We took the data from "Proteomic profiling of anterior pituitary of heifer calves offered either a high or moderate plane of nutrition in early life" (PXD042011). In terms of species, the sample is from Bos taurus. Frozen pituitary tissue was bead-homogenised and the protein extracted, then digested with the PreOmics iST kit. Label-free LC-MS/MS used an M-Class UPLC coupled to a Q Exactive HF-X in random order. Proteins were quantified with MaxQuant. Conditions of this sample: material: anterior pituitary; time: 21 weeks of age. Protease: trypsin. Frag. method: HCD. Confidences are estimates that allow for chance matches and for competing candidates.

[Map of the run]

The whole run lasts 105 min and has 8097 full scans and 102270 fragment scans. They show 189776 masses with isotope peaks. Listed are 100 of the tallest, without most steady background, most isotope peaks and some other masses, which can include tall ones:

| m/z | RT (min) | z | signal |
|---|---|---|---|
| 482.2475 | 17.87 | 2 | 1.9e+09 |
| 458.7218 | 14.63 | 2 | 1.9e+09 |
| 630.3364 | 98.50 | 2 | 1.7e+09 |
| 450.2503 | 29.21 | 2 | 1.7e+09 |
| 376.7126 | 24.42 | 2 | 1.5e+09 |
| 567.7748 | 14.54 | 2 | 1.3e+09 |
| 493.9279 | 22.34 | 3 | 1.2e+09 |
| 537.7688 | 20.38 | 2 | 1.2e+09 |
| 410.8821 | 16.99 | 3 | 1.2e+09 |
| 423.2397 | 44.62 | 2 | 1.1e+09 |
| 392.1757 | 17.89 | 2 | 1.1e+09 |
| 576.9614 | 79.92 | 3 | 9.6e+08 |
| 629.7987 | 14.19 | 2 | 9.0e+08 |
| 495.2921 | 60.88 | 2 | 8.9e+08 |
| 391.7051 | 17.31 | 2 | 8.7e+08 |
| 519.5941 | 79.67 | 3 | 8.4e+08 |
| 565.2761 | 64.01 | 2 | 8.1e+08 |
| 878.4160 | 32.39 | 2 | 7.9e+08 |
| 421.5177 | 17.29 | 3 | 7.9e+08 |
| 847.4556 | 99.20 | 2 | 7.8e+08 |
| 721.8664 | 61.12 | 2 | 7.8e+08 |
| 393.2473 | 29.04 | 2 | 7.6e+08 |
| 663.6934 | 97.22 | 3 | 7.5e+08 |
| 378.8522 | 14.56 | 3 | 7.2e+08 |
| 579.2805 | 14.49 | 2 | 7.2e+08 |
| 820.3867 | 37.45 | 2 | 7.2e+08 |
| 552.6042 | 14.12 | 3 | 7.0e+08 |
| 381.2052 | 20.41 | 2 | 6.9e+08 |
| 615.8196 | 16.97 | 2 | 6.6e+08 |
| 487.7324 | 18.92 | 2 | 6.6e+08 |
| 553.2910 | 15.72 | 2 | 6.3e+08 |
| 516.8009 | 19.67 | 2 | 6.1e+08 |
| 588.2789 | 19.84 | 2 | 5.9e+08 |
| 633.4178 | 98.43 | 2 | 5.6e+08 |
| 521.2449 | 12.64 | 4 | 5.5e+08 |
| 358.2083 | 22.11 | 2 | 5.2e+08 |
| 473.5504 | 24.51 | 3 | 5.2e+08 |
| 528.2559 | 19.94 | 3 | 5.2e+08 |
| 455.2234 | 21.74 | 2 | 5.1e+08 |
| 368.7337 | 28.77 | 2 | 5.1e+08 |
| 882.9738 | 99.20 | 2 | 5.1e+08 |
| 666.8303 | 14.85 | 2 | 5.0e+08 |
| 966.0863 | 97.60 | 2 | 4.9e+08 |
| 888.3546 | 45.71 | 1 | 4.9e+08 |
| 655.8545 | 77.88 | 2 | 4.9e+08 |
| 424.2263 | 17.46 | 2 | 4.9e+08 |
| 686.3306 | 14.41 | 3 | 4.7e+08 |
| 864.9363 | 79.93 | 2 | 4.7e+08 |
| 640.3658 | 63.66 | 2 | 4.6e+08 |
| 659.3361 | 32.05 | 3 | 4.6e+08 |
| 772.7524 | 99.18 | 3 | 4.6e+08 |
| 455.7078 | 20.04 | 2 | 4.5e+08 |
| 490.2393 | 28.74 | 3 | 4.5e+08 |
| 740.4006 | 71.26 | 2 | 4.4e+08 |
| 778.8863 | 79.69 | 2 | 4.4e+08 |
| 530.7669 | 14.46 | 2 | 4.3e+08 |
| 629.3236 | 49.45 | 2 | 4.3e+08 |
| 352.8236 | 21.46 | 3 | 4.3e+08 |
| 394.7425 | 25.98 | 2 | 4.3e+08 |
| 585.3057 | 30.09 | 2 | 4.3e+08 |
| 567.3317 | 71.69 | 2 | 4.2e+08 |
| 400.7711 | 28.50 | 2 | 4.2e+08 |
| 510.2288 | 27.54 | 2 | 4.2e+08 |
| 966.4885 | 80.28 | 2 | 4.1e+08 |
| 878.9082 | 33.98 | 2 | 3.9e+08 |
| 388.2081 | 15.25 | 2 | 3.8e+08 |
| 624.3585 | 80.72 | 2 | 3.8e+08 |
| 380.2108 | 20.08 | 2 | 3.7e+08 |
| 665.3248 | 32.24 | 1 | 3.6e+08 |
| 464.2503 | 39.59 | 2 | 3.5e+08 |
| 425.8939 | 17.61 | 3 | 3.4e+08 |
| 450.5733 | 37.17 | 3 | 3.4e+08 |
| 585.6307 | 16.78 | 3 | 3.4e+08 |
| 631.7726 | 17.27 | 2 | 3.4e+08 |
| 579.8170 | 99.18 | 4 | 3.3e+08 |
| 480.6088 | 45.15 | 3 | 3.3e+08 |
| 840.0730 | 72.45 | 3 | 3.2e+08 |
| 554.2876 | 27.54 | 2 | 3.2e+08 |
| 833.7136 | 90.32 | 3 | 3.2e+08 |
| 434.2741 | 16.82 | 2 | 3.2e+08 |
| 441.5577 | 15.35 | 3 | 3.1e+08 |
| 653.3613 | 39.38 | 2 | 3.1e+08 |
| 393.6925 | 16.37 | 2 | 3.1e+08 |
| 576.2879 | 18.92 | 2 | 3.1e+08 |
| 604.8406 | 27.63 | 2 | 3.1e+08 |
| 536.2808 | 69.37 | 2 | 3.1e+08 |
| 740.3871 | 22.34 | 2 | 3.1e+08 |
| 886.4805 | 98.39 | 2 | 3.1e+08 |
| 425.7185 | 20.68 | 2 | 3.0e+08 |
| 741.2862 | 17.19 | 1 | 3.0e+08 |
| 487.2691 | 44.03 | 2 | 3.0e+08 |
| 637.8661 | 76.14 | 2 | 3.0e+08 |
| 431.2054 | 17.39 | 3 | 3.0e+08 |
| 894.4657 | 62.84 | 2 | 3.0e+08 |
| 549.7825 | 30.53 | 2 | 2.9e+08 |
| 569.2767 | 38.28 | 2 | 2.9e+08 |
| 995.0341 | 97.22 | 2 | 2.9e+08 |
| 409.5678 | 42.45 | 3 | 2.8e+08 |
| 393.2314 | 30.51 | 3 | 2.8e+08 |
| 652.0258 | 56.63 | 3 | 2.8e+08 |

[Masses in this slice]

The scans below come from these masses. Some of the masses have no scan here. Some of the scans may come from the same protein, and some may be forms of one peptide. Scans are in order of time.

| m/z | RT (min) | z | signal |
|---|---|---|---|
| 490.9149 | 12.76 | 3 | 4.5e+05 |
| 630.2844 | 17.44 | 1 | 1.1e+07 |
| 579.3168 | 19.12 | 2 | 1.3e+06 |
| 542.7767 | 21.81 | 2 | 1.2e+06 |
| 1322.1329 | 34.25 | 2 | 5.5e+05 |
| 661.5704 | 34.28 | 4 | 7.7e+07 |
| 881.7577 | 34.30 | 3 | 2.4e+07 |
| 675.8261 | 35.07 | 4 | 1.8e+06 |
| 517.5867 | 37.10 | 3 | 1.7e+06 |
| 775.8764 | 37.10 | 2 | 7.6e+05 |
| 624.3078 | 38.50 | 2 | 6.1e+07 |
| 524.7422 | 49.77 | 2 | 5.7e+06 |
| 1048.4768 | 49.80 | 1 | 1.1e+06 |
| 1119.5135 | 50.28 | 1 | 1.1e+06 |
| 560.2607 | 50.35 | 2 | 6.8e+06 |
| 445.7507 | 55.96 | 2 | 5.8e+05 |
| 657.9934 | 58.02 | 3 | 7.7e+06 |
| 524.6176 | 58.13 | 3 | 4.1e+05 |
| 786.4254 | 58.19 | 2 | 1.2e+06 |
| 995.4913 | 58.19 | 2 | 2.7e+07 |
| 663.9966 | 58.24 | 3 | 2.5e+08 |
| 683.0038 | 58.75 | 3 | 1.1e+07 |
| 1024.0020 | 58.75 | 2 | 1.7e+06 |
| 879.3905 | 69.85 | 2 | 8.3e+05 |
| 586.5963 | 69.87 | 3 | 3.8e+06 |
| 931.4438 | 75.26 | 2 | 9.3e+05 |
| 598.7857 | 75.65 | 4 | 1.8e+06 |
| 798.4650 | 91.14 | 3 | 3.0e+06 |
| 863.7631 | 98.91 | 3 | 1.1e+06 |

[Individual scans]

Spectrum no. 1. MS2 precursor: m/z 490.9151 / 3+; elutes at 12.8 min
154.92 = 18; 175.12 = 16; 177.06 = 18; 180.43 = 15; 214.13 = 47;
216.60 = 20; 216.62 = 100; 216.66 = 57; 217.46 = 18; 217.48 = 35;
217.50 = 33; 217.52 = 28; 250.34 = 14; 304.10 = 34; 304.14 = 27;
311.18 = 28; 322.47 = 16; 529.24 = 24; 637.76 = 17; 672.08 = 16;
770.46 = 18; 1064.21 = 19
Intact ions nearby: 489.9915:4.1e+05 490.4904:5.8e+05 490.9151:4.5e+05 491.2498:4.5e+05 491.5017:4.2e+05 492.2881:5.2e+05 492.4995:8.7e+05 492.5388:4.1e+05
Ions assigned: no ion series assigned
Peptide: unknown

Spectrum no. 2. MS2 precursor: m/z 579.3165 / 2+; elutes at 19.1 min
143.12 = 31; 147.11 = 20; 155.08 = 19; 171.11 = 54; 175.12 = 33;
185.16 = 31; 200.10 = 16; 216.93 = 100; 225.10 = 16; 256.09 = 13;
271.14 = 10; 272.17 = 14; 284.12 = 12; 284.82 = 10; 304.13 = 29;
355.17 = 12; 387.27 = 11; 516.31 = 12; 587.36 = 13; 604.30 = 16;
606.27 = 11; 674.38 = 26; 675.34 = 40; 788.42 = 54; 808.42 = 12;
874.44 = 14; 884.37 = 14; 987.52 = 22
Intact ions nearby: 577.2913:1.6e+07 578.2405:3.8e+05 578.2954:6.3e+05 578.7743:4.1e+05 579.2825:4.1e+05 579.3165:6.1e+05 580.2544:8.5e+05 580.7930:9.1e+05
Ions assigned: y1 = 175.12, y3 = 387.27, y4 = 516.31, y5 = 587.36, y6 = 674.38, y7 = 788.42, y9 = 987.52, b2 = 171.11, a2 = 143.12, AAQ internal = 271.14
Peptide: VAAQNSAEVIR
Estimated probability: 99%
Other contenders: none found
Protein: Stanniocalcin-1 (STC1, Q9N0T1)

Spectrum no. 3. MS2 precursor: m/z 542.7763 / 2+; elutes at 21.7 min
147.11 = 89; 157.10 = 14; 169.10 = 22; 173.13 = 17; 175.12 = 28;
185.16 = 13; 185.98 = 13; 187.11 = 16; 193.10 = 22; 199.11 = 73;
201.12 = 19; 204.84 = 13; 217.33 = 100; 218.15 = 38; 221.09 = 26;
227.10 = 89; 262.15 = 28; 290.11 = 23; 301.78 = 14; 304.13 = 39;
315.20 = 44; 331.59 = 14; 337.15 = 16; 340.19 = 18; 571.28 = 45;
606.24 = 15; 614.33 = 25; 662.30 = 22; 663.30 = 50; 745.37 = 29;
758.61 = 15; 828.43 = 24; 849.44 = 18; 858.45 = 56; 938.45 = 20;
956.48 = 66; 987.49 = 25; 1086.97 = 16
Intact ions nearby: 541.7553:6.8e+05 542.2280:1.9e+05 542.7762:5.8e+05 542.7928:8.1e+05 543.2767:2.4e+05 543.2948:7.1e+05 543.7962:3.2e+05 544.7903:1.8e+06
Ions assigned: y1 = 147.11, y2 = 218.15, y3 = 315.20, y6 = 614.33, y7 = 745.37, y8 = 858.45, y9 = 987.49, b2 = 227.10, b9 = 938.45, y2-NH3 = 201.12, a2 = 199.11, PA internal = 169.10
Peptide: PEIMNANPAK
Estimated probability: 99%
Other contenders: none found
Protein: Secretogranin-2 (SCG2, P20616)

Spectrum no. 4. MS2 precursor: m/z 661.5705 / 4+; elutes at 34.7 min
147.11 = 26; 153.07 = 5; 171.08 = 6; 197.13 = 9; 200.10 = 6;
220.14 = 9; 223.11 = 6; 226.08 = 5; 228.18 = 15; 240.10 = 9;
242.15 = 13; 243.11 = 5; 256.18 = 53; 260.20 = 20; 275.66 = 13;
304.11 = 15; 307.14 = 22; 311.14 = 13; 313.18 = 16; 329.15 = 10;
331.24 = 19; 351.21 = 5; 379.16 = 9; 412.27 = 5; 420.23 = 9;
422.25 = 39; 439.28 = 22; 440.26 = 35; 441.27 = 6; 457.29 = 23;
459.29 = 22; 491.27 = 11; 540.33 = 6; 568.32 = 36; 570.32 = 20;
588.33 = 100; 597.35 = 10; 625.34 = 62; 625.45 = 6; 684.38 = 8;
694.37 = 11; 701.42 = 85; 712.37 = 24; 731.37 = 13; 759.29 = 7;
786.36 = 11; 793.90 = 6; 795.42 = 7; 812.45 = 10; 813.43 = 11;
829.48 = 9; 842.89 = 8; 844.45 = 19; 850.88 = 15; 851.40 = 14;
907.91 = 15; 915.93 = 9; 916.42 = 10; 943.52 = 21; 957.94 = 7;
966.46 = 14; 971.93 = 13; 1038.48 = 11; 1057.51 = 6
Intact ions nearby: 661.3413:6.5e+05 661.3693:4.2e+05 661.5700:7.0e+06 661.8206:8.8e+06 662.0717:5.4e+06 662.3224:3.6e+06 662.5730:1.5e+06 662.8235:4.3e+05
Ions assigned: y1 = 147.11, y2 = 260.20, y3 = 331.24, y4 = 459.29, y5 = 588.33, y6 = 701.42, y6^2+ = 351.21, y7 = 829.48, y8 = 943.52, y13^2+ = 793.90, y14^2+ = 851.40, y15^2+ = 915.93, y16^2+ = 966.46, y18^2+ = 1038.48, b2 = 256.18, b4 = 440.26, b5 = 568.32, b6 = 625.34, b6^2+ = 313.18, b7 = 712.37, b8 = 813.43, b14^2+ = 786.36, b15^2+ = 850.88, b16^2+ = 907.91, b17^2+ = 971.93, y5-H2O = 570.32, y6-NH3 = 684.38, y7-NH3 = 812.45, y14-NH3^2+ = 842.89, y16-NH3^2+ = 957.94, b4-H2O = 422.25, b5-H2O^2+ = 275.66, b7-H2O = 694.37, b8-H2O = 795.42, a2 = 228.18, a4 = 412.27, a5 = 540.33, a6 = 597.35, VP internal = 197.13, QA internal = 200.10, QI internal = 242.15, NQ internal = 243.11, EQA-H2O internal = 311.14, EQA internal = 329.15
Peptide: RVPSQGSTEDDRQDENQIEQALK
Estimated probability: 99%
Other contenders: none found
Protein: Secretogranin-2 (SCG2, P20616)

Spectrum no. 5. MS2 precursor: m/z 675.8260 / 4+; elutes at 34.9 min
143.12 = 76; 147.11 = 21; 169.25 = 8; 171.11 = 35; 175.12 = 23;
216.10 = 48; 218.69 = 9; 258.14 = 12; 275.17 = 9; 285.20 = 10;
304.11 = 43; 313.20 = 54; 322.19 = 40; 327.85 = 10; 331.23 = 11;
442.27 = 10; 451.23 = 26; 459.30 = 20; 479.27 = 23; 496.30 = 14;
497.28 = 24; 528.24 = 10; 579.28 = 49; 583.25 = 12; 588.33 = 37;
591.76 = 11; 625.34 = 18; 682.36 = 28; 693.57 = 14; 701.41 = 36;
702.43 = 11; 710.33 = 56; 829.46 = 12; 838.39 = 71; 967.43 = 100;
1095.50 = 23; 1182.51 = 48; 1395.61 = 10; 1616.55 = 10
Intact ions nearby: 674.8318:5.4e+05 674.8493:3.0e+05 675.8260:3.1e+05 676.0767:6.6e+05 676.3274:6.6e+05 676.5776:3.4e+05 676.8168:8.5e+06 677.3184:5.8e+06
Ions assigned: y1 = 147.11, y3 = 331.23, y4 = 459.30, y5 = 588.33, y6 = 701.41, b2 = 313.20, b4 = 497.28, b5 = 625.34, b6 = 682.36, y4-NH3 = 442.27, b4-H2O = 479.27, a2 = 285.20
Peptide: (+57.02)-RVPSQGSTEDDRQDENQIEQALK
Estimated probability: 40%
Other contenders: anything else 60%
Protein: Secretogranin-2 (SCG2, P20616), if the peptide is right

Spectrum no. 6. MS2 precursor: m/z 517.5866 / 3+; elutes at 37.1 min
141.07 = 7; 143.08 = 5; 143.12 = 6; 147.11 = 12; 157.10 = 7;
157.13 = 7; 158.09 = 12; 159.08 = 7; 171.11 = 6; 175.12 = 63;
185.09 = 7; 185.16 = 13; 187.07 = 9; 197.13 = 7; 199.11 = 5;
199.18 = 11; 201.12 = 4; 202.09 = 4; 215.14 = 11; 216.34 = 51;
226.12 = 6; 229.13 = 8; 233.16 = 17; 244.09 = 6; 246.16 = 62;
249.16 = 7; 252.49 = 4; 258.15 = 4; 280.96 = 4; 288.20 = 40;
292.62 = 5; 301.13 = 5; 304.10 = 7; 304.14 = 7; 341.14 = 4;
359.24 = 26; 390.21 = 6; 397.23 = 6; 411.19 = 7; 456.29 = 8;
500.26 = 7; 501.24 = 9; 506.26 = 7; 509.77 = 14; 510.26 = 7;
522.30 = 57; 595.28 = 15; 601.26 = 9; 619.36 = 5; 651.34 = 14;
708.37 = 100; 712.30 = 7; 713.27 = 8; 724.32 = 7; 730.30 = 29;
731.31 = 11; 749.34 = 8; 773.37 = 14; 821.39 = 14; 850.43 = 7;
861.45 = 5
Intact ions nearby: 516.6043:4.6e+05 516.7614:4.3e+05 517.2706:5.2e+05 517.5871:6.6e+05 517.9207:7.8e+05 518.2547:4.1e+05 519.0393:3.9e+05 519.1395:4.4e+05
Ions assigned: y1 = 175.12, y2 = 246.16, y3 = 359.24, y4 = 522.30, y5 = 651.34, y6 = 708.37, b5 = 601.26, b5^2+ = 301.13, b6 = 730.30, y1-NH3 = 158.09, y2-NH3 = 229.13, b3-NH3 = 341.14, b5-NH3^2+ = 292.62, b6-H2O = 712.30, b6-NH3 = 713.27, a2 = 202.09, LG-CO internal = 143.12, GE-CO internal = 159.08, LG internal = 171.11, GE internal = 187.07, DQ internal = 244.09
Peptide: NDKDQELGEYLAR
Estimated probability: 99%
Other contenders: none found
Protein: Secretogranin-2 (SCG2, P20616)

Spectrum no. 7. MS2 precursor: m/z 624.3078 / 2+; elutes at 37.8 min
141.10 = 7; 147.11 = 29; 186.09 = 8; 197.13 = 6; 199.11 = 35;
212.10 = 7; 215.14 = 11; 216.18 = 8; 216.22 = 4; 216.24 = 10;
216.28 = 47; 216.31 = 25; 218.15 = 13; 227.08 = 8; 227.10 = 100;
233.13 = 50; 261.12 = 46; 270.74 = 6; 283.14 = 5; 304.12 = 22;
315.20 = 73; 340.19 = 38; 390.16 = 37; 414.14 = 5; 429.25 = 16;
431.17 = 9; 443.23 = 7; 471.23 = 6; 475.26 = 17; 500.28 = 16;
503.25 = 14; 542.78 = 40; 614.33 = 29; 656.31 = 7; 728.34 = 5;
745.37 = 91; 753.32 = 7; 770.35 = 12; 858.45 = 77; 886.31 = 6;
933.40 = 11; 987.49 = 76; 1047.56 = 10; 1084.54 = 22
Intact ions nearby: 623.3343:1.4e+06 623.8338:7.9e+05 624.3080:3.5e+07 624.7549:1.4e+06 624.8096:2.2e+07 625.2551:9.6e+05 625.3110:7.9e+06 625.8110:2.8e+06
Compared with scan 3, the neutral mass is about 163.06 Da heavier. The peaks in common include that scan's y1, y2, y3, y6, y7, y8 and y9. Shifted by that mass: scan 3's b2 to 390.16 (b3 here).
Ions assigned: y1 = 147.11, y2 = 218.15, y3 = 315.20, y4 = 429.25, y5 = 500.28, y6 = 614.33, y7 = 745.37, y8 = 858.45, y9 = 987.49, y10 = 1084.54, y10^2+ = 542.78, b2 = 261.12, b3 = 390.16, b4 = 503.25, b8 = 933.40, y7-NH3 = 728.34, a2 = 233.13, a4 = 475.26, NA internal = 186.09, PE-CO internal = 199.11, NP internal = 212.10, PE internal = 227.10, ANP internal = 283.14, PEI internal = 340.19, MNAN internal = 431.17, PEIM internal = 471.23, PEIMNA internal = 656.31
Peptide: YPEIMNANPAK
Estimated probability: 99%
Other contenders: none found
Protein: Secretogranin-2 (SCG2, P20616)

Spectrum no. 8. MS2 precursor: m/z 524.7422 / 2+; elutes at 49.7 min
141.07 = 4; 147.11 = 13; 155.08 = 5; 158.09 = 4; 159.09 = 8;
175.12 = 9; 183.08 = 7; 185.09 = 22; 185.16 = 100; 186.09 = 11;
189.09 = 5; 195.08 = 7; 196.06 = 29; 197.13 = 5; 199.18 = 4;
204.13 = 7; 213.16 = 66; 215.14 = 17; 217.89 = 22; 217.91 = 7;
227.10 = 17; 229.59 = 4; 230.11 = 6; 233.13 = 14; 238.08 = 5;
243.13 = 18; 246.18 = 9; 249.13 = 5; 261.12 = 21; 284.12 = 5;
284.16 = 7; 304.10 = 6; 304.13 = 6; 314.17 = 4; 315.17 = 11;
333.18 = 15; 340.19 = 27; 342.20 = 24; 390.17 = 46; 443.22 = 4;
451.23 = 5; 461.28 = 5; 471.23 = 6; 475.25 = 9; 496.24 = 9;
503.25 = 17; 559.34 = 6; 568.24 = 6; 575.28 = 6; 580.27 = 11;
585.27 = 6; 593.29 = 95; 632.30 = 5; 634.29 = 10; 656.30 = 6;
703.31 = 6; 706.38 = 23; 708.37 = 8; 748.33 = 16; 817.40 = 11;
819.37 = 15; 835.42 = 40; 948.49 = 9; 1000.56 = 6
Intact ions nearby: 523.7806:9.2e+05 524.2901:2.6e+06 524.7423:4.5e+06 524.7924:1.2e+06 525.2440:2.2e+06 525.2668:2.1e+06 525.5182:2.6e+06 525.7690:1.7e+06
Relative to scan 7, this peptide measures about 199.13 Da lighter. Recurring here: that scan's b2, b3 and b4. Shifted by that mass: that scan's y4 to 230.11 (y2 here).
Ions assigned: y2 = 230.11, b2 = 261.12, b3 = 390.17, b4 = 503.25, b5 = 634.29, b6 = 748.33, b7 = 819.37, y3-NH3 = 284.12, a2 = 233.13, a4 = 475.25
Peptide: YPEIMNANP
Estimated probability: 99%
Other contenders: none found
Protein: Secretogranin-2 (SCG2, P20616)

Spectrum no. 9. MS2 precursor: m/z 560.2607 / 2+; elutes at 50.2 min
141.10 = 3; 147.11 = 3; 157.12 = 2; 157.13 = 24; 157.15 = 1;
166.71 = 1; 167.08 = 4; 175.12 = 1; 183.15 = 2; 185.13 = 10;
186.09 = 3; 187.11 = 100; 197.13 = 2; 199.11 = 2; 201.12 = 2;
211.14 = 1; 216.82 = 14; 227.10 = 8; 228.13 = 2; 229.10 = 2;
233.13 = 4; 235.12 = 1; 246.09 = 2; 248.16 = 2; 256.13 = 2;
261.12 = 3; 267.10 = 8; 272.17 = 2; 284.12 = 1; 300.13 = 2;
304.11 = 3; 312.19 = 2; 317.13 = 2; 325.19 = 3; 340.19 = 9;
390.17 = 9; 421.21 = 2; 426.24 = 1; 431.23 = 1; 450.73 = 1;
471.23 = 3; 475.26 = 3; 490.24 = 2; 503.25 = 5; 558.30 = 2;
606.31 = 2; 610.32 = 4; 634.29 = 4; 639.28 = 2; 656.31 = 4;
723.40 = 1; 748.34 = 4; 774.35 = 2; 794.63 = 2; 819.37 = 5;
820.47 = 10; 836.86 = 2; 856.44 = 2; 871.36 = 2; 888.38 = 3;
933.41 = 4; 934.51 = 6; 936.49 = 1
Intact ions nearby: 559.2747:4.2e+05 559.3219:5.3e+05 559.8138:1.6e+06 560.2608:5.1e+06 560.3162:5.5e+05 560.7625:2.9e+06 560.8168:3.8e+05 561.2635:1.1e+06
Against scan 8, this peptide measures about 71.04 Da heavier. Recurring here: that scan's b2, b3, b4, b5, b6 and b7.
Ions assigned: y2 = 187.11, b2 = 261.12, b3 = 390.17, b4 = 503.25, b5 = 634.29, b6 = 748.34, b7 = 819.37, b8 = 933.41, y3-NH3 = 284.12, a2 = 233.13, a4 = 475.26, NA internal = 186.09, PE-CO internal = 199.11, PE internal = 227.10, MN internal = 246.09, NAN internal = 300.13, MNA internal = 317.13, PEI internal = 340.19, PEIM internal = 471.23, PEIMNA internal = 656.31
Peptide: YPEIMNANPA
Estimated probability: 99%
Other contenders: none found
Protein: Secretogranin-2 (SCG2, P20616)

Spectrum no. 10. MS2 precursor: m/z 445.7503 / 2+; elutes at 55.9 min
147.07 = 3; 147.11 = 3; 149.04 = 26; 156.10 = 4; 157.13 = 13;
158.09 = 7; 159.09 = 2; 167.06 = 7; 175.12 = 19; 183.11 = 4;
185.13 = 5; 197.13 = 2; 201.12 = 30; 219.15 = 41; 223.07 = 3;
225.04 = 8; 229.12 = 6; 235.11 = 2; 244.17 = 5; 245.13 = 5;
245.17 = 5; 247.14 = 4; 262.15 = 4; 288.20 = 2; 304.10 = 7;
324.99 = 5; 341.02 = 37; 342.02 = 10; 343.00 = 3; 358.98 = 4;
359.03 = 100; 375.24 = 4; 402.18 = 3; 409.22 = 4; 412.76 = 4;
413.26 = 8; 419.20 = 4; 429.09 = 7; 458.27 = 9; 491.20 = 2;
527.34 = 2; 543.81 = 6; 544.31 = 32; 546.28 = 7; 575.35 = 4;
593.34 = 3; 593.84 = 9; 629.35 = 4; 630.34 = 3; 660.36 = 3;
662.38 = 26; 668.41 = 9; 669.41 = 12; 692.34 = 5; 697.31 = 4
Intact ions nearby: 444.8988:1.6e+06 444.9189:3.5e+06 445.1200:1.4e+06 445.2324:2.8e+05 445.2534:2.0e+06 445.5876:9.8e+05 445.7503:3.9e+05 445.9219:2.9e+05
Ions assigned: y1 = 175.12, y2 = 262.15, y3 = 375.24, y5 = 575.35, y6 = 662.38, b2 = 229.12, b6 = 629.35, y1-NH3 = 158.09, y2-NH3 = 245.13, a2 = 201.12
Peptide: DISSLLSR
Estimated probability: 95%
Other contenders: none found
Protein: Renin receptor (ATP6AP2, P81134)

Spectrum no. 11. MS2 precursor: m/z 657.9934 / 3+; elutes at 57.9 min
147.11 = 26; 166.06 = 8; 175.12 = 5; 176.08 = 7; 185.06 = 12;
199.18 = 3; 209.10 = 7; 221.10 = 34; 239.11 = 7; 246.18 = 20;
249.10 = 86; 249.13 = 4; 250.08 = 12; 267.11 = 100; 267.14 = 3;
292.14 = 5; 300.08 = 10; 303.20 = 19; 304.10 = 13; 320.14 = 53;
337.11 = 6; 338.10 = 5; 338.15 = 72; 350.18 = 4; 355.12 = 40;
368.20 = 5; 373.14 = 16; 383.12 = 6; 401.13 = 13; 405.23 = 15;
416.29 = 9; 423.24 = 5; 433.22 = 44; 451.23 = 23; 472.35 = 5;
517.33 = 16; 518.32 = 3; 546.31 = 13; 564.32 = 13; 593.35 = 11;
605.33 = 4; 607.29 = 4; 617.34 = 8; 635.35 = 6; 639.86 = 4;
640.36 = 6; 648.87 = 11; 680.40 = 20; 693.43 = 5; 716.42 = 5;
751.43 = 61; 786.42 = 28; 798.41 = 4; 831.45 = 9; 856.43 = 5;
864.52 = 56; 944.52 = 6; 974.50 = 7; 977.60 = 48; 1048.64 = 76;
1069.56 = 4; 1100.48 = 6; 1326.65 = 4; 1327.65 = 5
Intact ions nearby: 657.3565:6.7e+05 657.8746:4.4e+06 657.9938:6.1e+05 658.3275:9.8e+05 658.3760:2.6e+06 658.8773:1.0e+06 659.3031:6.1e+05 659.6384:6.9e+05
Ions assigned: y1 = 147.11, y2 = 246.18, y4 = 472.35, y6 = 716.42, y7 = 831.45, y13^2+ = 786.42, b2 = 185.06, b3 = 300.08, b4 = 401.13, b4-H2O = 383.12, a4 = 373.14
Peptide: SD(-18.01)DTPNRPYLDEDLLVK
Estimated probability: 20%
Other contenders: S(-18.01)DDTPNRPYLDEDLLVK 15%; anything else 65%
Protein: Secretogranin-2 (SCG2, P20616), if the peptide is right

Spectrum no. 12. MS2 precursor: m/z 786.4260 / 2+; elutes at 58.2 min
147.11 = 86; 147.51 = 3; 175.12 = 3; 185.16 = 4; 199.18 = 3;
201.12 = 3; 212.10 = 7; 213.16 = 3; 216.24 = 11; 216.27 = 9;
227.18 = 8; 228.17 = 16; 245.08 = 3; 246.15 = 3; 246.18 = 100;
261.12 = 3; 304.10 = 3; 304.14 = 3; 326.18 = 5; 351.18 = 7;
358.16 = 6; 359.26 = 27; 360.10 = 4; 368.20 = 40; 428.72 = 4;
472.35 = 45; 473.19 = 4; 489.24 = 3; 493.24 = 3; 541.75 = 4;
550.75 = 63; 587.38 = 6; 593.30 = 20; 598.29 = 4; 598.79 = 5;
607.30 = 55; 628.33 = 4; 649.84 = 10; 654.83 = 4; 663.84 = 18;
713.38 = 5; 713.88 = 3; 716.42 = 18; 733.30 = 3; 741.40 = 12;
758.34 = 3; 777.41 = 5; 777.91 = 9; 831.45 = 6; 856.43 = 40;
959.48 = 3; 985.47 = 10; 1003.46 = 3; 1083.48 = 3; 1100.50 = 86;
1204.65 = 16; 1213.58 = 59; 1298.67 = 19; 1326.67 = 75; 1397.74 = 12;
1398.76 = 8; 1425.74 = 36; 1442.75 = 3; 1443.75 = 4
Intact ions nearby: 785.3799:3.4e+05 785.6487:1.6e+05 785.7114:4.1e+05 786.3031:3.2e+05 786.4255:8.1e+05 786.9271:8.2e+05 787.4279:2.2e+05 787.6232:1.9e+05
Ions assigned: y1 = 147.11, y2 = 246.18, y3 = 359.26, y4 = 472.35, y5 = 587.38, y6 = 716.42, y7 = 831.45, y10 = 1204.65, b2 = 212.10, b3 = 368.20, b6 = 741.40, b7 = 856.43, b7^2+ = 428.72, b8 = 985.47, b8^2+ = 493.24, b9 = 1100.50, b9^2+ = 550.75, b10 = 1213.58, b10^2+ = 607.30, b11 = 1326.67, b11^2+ = 663.84, b12 = 1425.74, y2-H2O = 228.17, b3-NH3 = 351.18, b9-NH3 = 1083.48, b9-H2O^2+ = 541.75, b10-H2O^2+ = 598.29, b10-NH3^2+ = 598.79, b11-H2O^2+ = 654.83, a11 = 1298.67, a12 = 1397.74, parent-NH3^2+ = 777.91, LV-CO internal = 185.16, LL-CO internal = 199.18, LV internal = 213.16, LL internal = 227.18, DE internal = 245.08, PY internal = 261.12, LDE internal = 358.16, DED internal = 360.10, LDED internal = 473.19, PYLD internal = 489.24, PYLDED internal = 733.30
Peptide: PNRPYLDEDLLVK
Estimated probability: 99%
Other contenders: none found
Protein: Secretogranin-2 (SCG2, P20616)

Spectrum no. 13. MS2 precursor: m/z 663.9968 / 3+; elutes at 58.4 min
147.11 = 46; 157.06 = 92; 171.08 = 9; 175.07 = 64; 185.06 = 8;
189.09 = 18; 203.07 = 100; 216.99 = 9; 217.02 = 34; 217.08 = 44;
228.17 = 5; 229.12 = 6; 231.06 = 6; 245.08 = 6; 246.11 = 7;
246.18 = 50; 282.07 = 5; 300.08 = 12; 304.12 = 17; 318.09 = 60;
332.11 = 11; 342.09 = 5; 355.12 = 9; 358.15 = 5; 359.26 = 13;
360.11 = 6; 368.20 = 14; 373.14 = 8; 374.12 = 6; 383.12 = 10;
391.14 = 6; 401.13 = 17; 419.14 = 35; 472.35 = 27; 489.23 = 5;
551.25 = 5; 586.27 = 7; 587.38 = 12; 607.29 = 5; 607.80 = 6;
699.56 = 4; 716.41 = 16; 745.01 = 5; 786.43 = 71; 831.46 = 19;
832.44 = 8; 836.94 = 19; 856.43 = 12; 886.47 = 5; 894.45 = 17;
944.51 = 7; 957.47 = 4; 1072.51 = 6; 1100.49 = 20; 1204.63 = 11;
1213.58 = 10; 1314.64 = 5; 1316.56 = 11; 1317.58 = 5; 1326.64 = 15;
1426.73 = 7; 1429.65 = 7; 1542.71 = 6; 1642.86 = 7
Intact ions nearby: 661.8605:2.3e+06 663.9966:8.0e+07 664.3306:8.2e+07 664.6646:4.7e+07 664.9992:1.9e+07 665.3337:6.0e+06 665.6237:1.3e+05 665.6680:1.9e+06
Relative to scan 12, the neutral mass is about 418.13 Da heavier. The peaks in common include scan 12's y1, y2, y3, y4, y5, y6, y7 and y10.
Ions assigned: y1 = 147.11, y2 = 246.18, y3 = 359.26, y4 = 472.35, y5 = 587.38, y6 = 716.41, y7 = 831.46, y8 = 944.51, y10 = 1204.63, y13^2+ = 786.43, y14^2+ = 836.94, y15^2+ = 894.45, b2 = 203.07, b3 = 318.09, b4 = 419.14, y2-H2O = 228.17, b2-H2O = 185.06, b3-H2O = 300.08, b4-H2O = 401.13, a2 = 175.07, a4 = 391.14, DT-CO internal = 189.09, DT internal = 217.08, LD internal = 229.12, DD internal = 231.06, DE internal = 245.08, DDT internal = 332.11, PNR internal = 368.20, PYLD internal = 489.23
Peptide: SDDTPNRPYLDEDLLVK
Estimated probability: 99%
Other contenders: none found
Protein: Secretogranin-2 (SCG2, P20616)

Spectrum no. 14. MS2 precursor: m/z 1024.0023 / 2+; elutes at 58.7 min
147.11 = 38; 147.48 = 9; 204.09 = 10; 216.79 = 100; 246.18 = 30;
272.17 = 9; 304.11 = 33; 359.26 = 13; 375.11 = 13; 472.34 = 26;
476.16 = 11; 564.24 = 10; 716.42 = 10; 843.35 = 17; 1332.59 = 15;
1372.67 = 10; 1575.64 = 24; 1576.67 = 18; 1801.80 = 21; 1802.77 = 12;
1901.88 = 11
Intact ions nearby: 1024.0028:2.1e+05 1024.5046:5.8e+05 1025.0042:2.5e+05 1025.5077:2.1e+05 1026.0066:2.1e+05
Compared with scan 13, the neutral mass is about 57.02 Da heavier. The peaks in common include that scan's y1, y2, y3, y4 and y6. Moved by the same mass: scan 13's b3 to 375.11, b4 to 476.16.
Ions assigned: y1 = 147.11, y2 = 246.18, y3 = 359.26, y4 = 472.34, y6 = 716.42, b3 = 375.11, b4 = 476.16, b7 = 843.35, b13 = 1575.64, b15 = 1801.80
Peptide: (+57.02)-SDDTPNRPYLDEDLLVK
Estimated probability: 70%
Other contenders: anything else 30%
Protein: Secretogranin-2 (SCG2, P20616), if the peptide is right

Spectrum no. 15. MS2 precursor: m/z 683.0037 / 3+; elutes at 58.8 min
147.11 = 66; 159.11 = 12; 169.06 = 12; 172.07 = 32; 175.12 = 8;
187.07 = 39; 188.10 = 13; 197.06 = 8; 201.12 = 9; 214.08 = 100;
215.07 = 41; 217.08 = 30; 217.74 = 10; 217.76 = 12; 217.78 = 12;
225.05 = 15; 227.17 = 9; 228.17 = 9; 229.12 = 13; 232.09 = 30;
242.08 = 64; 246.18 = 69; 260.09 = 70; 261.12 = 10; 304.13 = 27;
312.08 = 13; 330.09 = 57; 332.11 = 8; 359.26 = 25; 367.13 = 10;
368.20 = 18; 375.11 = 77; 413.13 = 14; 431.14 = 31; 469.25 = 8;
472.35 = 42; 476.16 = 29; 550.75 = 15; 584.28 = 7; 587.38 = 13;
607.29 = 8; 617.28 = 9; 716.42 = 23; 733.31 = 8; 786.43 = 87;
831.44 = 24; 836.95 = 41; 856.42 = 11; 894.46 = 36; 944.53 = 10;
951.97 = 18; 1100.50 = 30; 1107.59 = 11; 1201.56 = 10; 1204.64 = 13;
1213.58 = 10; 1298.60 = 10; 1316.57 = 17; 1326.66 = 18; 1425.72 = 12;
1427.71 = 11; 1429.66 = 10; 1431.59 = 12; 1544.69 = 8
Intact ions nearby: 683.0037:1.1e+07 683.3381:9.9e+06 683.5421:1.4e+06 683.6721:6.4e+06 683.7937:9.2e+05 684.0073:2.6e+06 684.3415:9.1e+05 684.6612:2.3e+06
Against scan 13, this peptide measures about 57.02 Da heavier. Recurring here: scan 13's y5, y6, y7, y8, y10, y13^2+, y14^2+ and y15^2+. Moved by the same mass: scan 13's b2 to 260.09, b3 to 375.11, b4 to 476.16.
Ions assigned: y1 = 147.11, y2 = 246.18, y3 = 359.26, y4 = 472.35, y5 = 587.38, y6 = 716.42, y7 = 831.44, y8 = 944.53, y9 = 1107.59, y10 = 1204.64, y13^2+ = 786.43, y14^2+ = 836.95, y15^2+ = 894.46, y16^2+ = 951.97, b2 = 260.09, b3 = 375.11, b4 = 476.16, y2-H2O = 228.17, b2-H2O = 242.08, a2 = 232.09, LD-CO internal = 201.12, DT internal = 217.08, LL internal = 227.17, LD internal = 229.12, PY internal = 261.12, DDT internal = 332.11, PNR internal = 368.20, TPNR internal = 469.25, PYLDED internal = 733.31
Peptide: (+57.02)-SDDTPNRPYLDEDLLVK
Estimated probability: 90%
Other contenders: none found
Protein: Secretogranin-2 (SCG2, P20616)

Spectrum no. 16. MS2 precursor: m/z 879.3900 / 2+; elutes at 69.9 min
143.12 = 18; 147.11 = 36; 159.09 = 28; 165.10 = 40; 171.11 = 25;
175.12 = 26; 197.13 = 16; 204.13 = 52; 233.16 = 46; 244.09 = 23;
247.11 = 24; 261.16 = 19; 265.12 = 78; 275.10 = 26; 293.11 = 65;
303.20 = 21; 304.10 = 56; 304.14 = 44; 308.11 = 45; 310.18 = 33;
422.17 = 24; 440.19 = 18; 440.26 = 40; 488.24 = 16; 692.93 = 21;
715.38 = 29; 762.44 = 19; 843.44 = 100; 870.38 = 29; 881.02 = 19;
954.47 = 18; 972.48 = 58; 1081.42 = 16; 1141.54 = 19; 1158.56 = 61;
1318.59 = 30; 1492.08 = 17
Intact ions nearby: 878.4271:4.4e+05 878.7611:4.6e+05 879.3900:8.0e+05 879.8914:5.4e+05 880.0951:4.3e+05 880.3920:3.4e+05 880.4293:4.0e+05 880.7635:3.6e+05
Ions assigned: y1 = 147.11, y2 = 204.13, y3 = 303.20, y4 = 440.26, y6 = 715.38, y8 = 843.44, y9 = 972.48, y10 = 1158.56, y11 = 1318.59, b2 = 293.11, y9-H2O = 954.47, y10-NH3 = 1141.54, b2-H2O = 275.10, b3-H2O = 422.17, a2 = 265.12, parent-H2O^2+ = 870.38, FC(+57.02) internal = 308.11, imm. W = 159.09
Peptide: EYFC(+57.02)WEGAFQHVGK
Estimated probability: 99%
Other contenders: none found
Protein: Elongation factor 1-gamma (EEF1G, Q3SZV3)

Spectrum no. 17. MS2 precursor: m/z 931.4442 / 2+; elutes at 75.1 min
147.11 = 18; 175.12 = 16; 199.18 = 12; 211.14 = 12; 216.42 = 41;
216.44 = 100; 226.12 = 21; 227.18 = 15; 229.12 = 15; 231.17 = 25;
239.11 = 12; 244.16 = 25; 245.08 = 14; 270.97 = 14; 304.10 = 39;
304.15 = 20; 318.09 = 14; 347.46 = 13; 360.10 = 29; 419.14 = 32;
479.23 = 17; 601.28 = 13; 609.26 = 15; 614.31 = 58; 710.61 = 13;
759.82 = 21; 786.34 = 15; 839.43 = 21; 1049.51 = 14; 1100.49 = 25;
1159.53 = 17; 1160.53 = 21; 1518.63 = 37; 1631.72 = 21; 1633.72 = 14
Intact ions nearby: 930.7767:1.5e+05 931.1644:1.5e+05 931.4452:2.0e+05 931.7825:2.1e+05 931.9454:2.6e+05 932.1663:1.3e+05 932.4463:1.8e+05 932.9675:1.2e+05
Against scan 13, this peptide measures about 128.09 Da lighter. Shared peaks include scan 13's b3 and b4. Shifted by that mass: that scan's y3 to 231.17 (y2 here).
Ions assigned: y2 = 231.17, b3 = 318.09, b4 = 419.14, b7 = 786.34, b10 = 1159.53, b13 = 1518.63, b13^2+ = 759.82, b14 = 1631.72, DED internal = 360.10
Peptide: SDDTPNRPYLDEDLLV
Estimated probability: 90%
Other contenders: none found
Protein: Secretogranin-2 (SCG2, P20616)

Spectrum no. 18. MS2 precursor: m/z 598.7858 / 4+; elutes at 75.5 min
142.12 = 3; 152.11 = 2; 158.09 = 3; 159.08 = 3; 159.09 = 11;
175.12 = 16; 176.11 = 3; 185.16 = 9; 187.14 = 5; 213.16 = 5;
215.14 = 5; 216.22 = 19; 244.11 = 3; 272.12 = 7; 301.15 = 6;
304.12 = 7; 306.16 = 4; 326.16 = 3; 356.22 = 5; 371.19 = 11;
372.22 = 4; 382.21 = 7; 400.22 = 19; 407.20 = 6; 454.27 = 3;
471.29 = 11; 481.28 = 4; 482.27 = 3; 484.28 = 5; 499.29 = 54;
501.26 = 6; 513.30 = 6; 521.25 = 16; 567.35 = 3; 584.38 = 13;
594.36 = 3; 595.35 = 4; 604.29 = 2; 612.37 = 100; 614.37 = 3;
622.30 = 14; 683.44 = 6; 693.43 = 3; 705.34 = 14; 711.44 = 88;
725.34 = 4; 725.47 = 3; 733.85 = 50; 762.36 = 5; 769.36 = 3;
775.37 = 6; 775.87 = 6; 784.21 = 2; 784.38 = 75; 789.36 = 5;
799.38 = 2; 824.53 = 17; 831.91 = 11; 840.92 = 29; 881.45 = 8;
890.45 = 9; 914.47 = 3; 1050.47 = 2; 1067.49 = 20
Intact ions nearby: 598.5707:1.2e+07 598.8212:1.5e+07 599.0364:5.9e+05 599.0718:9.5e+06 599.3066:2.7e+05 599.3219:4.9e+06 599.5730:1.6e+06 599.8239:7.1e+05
Ions assigned: no ion series assigned
Peptide: no confident match
A peptide near this m/z would explain some peaks: KGDVVIVLTGWRPGSGFTNTMR (4+, m/z 598.57): y1 = 175.12, b3 = 301.15, y2 = 306.16, b4 = 400.22, y3 = 407.20, b5 = 499.29, y4 = 521.25, b6 = 612.37, y5 = 622.30, b7 = 711.44, y6 = 769.36, b8 = 824.53, y10 = 1067.49

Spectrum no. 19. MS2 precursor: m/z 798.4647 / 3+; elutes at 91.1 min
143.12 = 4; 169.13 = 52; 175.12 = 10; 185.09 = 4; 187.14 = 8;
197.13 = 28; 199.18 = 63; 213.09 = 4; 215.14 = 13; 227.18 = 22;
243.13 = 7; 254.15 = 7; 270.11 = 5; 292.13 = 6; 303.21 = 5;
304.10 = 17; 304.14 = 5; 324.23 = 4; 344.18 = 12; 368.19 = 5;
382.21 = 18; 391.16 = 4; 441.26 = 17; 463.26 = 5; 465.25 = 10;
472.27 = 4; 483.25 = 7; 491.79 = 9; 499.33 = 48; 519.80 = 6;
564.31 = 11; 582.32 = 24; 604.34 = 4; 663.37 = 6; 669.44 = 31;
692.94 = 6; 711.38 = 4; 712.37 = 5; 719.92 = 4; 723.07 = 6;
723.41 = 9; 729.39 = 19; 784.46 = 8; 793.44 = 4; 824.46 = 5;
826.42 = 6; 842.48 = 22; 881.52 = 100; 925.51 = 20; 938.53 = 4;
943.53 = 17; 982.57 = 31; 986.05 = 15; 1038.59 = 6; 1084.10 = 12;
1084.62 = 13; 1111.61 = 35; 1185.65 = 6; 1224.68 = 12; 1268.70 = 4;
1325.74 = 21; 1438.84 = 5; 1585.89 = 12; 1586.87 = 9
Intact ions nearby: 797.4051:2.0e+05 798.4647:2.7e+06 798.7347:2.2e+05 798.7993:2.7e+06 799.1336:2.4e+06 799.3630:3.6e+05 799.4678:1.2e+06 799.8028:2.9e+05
Ions assigned: y1 = 175.12, y2 = 303.21, y4 = 499.33, y6 = 669.44, y7 = 784.46, y8 = 881.52, y8^2+ = 441.26, y9 = 982.57, y9^2+ = 491.79, y10 = 1111.61, y11 = 1224.68, y12 = 1325.74, y12^2+ = 663.37, y13 = 1438.84, y13^2+ = 719.92, y14 = 1585.89, y14^2+ = 793.44, y18^2+ = 986.05, y20^2+ = 1084.10, y20^3+ = 723.07, b2 = 227.18, b3 = 324.23, y11-NH3^2+ = 604.34, b9-NH3 = 938.53, a2 = 199.18, PV-CO internal = 169.13, PD-CO internal = 185.09, IT-CO internal = 187.14, PV internal = 197.13, PD internal = 213.09, IT internal = 215.14, IE internal = 243.13, PVG internal = 254.15, PDG internal = 270.11, PVGQ internal = 382.21, PVGQT internal = 483.25, PVGQTV internal = 582.32, y20^3+ iso1 = 723.41
Peptide: LLPVGQTVFITIETPDGIPVKR
Estimated probability: 99%
Other contenders: none found
Protein: Complement C3 (C3, Q2UVX4)

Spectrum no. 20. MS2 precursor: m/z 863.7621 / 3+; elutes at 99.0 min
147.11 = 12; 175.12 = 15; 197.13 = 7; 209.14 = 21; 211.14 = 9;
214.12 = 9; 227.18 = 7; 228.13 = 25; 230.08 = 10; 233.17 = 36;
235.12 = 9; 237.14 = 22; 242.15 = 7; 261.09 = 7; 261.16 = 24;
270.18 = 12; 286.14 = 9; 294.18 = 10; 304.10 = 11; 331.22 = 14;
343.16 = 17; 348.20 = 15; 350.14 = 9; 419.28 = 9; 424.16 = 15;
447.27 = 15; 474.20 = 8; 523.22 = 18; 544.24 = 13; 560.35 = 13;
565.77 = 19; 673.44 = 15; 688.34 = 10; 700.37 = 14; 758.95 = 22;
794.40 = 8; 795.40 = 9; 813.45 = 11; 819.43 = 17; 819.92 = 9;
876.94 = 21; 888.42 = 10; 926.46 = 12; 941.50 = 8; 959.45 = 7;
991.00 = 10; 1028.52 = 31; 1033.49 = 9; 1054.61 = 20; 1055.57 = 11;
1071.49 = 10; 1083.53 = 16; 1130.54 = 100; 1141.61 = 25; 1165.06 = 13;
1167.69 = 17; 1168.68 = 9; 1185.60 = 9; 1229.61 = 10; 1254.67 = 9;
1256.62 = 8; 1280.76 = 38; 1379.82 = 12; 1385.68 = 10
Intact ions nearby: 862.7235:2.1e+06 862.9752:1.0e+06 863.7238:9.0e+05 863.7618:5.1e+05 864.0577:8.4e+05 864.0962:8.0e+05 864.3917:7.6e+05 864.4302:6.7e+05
Ions assigned: y1 = 175.12, y2 = 331.22, y16^2+ = 876.94, y17^2+ = 926.46, y20^2+ = 1083.53, y21^2+ = 1165.06, b2 = 261.16, a2 = 233.17
Peptide: FLYGEQVDGTAFVIFGVQDGDRR
Estimated probability: 90%
Other contenders: none found
Protein: Complement C3 (C3, Q2UVX4)
Looks chimeric with: DNSNLYMVMEYVPGGEMFSHLR (3+, m/z 863.72): b2 = 230.08, b5 = 544.24, y9 = 1033.49, y10 = 1130.54, y11 = 1229.61

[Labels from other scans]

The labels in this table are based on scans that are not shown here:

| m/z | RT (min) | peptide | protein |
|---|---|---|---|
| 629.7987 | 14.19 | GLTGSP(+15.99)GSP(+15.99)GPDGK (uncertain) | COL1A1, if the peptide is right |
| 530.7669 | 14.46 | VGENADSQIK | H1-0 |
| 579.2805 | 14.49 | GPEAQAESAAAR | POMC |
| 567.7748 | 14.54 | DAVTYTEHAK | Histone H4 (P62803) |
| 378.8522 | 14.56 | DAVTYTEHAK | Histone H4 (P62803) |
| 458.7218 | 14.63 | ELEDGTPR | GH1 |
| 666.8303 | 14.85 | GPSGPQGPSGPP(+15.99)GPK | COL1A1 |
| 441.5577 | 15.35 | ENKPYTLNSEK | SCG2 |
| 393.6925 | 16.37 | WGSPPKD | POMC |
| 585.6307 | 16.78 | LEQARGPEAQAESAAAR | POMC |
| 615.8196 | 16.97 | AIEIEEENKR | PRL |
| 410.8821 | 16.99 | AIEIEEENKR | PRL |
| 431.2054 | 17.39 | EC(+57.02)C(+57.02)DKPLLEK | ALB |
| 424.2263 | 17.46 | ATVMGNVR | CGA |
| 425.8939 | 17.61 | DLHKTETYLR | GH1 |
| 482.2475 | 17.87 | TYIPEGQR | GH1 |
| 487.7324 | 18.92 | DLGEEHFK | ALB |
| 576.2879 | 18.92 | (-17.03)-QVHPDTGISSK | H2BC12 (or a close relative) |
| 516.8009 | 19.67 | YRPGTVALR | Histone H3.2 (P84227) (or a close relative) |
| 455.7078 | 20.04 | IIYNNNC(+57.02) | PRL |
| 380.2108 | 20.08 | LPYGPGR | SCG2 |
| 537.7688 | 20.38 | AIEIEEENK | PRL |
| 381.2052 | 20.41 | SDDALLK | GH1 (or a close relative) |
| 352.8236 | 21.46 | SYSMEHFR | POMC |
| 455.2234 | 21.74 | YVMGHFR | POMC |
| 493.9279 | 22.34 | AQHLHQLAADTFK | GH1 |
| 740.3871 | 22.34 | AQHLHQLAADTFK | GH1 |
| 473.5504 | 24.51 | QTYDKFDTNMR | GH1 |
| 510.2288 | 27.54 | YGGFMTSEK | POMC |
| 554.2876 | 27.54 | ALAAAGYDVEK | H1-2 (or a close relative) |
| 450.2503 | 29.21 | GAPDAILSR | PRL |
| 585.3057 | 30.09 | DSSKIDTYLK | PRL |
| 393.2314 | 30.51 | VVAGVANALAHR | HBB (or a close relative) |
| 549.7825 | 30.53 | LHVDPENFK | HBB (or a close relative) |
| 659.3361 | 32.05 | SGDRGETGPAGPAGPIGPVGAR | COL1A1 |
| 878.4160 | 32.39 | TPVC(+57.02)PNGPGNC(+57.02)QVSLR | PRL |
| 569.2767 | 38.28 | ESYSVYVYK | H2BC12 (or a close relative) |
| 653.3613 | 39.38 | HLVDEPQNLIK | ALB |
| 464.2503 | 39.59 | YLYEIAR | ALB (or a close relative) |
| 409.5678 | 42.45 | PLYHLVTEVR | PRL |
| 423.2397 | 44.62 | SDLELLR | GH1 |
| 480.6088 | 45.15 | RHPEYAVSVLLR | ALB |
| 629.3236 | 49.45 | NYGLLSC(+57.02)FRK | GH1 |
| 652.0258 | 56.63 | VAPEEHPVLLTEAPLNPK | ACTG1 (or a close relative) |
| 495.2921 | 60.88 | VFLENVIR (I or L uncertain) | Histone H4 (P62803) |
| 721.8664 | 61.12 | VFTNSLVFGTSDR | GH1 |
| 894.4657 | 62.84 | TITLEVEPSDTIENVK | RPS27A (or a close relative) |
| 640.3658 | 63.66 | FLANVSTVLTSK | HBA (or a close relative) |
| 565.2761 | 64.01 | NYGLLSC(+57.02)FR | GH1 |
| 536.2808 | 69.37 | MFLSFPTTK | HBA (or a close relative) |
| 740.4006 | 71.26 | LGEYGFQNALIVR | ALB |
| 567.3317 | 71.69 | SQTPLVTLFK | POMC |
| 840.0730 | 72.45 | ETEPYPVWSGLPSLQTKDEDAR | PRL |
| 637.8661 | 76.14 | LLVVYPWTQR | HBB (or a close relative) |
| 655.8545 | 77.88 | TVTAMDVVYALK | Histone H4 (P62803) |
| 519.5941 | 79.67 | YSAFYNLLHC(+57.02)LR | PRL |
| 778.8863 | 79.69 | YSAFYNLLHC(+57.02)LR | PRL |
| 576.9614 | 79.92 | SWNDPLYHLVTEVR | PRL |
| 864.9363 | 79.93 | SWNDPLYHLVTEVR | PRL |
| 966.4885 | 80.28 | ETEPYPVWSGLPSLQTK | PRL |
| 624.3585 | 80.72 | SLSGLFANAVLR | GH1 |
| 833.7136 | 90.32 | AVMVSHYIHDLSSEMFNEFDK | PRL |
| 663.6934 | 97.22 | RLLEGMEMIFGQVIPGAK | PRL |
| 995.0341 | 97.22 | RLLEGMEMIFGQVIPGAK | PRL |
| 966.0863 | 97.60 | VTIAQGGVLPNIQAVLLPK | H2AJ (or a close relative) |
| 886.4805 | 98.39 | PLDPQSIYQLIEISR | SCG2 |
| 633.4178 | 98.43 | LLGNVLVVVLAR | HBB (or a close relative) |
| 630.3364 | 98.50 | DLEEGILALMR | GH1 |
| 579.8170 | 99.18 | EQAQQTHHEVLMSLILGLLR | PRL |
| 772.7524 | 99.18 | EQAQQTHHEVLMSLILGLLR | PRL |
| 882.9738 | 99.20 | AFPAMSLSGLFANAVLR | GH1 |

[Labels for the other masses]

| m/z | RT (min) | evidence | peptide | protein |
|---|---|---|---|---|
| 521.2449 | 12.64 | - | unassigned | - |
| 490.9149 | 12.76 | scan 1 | unassigned | - |
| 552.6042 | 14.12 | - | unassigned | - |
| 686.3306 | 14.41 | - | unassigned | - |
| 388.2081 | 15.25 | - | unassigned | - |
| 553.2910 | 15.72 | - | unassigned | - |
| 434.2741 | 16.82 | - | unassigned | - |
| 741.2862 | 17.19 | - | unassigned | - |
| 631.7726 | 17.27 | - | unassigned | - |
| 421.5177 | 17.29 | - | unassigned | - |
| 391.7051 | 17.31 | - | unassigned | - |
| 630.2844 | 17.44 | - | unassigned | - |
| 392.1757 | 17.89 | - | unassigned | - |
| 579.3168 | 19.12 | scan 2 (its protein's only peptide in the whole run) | VAAQNSAEVIR | STC1 (rests on one peptide) |
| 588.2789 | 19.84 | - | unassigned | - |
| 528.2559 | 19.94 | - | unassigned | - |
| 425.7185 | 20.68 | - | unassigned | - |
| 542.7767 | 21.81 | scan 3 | PEIMNANPAK | SCG2 |
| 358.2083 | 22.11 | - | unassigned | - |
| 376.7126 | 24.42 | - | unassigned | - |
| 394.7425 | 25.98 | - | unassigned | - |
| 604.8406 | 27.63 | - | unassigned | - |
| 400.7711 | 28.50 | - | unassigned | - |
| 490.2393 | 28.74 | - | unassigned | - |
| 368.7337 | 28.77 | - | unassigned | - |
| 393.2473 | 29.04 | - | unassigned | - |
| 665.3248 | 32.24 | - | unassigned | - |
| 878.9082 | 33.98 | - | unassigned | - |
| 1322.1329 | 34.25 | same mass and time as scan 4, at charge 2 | RVPSQGSTEDDRQDENQIEQALK | SCG2 |
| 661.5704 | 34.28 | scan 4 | RVPSQGSTEDDRQDENQIEQALK | SCG2 |
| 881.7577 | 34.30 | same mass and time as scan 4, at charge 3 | RVPSQGSTEDDRQDENQIEQALK | SCG2 |
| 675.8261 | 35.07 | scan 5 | (+57.02)-RVPSQGSTEDDRQDENQIEQALK (only a guess) | SCG2, if the peptide is right |
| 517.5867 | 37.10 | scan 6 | NDKDQELGEYLAR | SCG2 |
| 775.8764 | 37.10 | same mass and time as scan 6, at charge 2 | NDKDQELGEYLAR | SCG2 |
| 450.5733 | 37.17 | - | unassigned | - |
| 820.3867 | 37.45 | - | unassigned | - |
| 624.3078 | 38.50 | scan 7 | YPEIMNANPAK | SCG2 |
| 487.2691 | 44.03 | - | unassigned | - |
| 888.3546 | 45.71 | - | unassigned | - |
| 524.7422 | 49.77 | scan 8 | YPEIMNANP | SCG2 |
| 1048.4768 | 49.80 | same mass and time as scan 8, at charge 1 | YPEIMNANP | SCG2 |
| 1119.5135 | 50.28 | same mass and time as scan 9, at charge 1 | YPEIMNANPA | SCG2 |
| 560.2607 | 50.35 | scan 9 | YPEIMNANPA | SCG2 |
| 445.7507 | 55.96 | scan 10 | DISSLLSR | ATP6AP2 |
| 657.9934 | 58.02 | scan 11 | SD(-18.01)DTPNRPYLDEDLLVK (only a guess) | SCG2, if the peptide is right |
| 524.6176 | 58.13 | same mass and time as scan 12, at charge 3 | PNRPYLDEDLLVK | SCG2 |
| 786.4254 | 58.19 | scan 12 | PNRPYLDEDLLVK | SCG2 |
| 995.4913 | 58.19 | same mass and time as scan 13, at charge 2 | SDDTPNRPYLDEDLLVK | SCG2 |
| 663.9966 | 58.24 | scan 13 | SDDTPNRPYLDEDLLVK | SCG2 |
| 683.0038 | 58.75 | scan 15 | (+57.02)-SDDTPNRPYLDEDLLVK | SCG2 |
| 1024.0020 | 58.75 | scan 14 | (+57.02)-SDDTPNRPYLDEDLLVK (uncertain) | SCG2, if the peptide is right |
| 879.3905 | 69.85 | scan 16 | EYFC(+57.02)WEGAFQHVGK | EEF1G |
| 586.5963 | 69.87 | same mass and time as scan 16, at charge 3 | EYFC(+57.02)WEGAFQHVGK | EEF1G |
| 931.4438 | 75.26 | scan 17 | SDDTPNRPYLDEDLLV | SCG2 |
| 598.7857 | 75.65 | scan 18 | unassigned | - |
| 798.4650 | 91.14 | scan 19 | LLPVGQTVFITIETPDGIPVKR | C3 |
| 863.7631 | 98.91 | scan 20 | FLYGEQVDGTAFVIFGVQDGDRR | C3 |
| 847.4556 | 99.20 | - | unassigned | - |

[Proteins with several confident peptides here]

- Scans 3, 4, 6, 7, 8, 9, 12, 13, 15 and 17: 9 peptides of Secretogranin-2 (SCG2, P20616). These scans cover residues 494-506, 511-544 and 572-588 of its 613 residues. Scans 5, 11 and 14 may belong here too.
- Scans 19 and 20: 2 peptides of Complement C3 (C3, Q2UVX4). These scans cover residues 155-176 and 258-280 of its 1661 residues.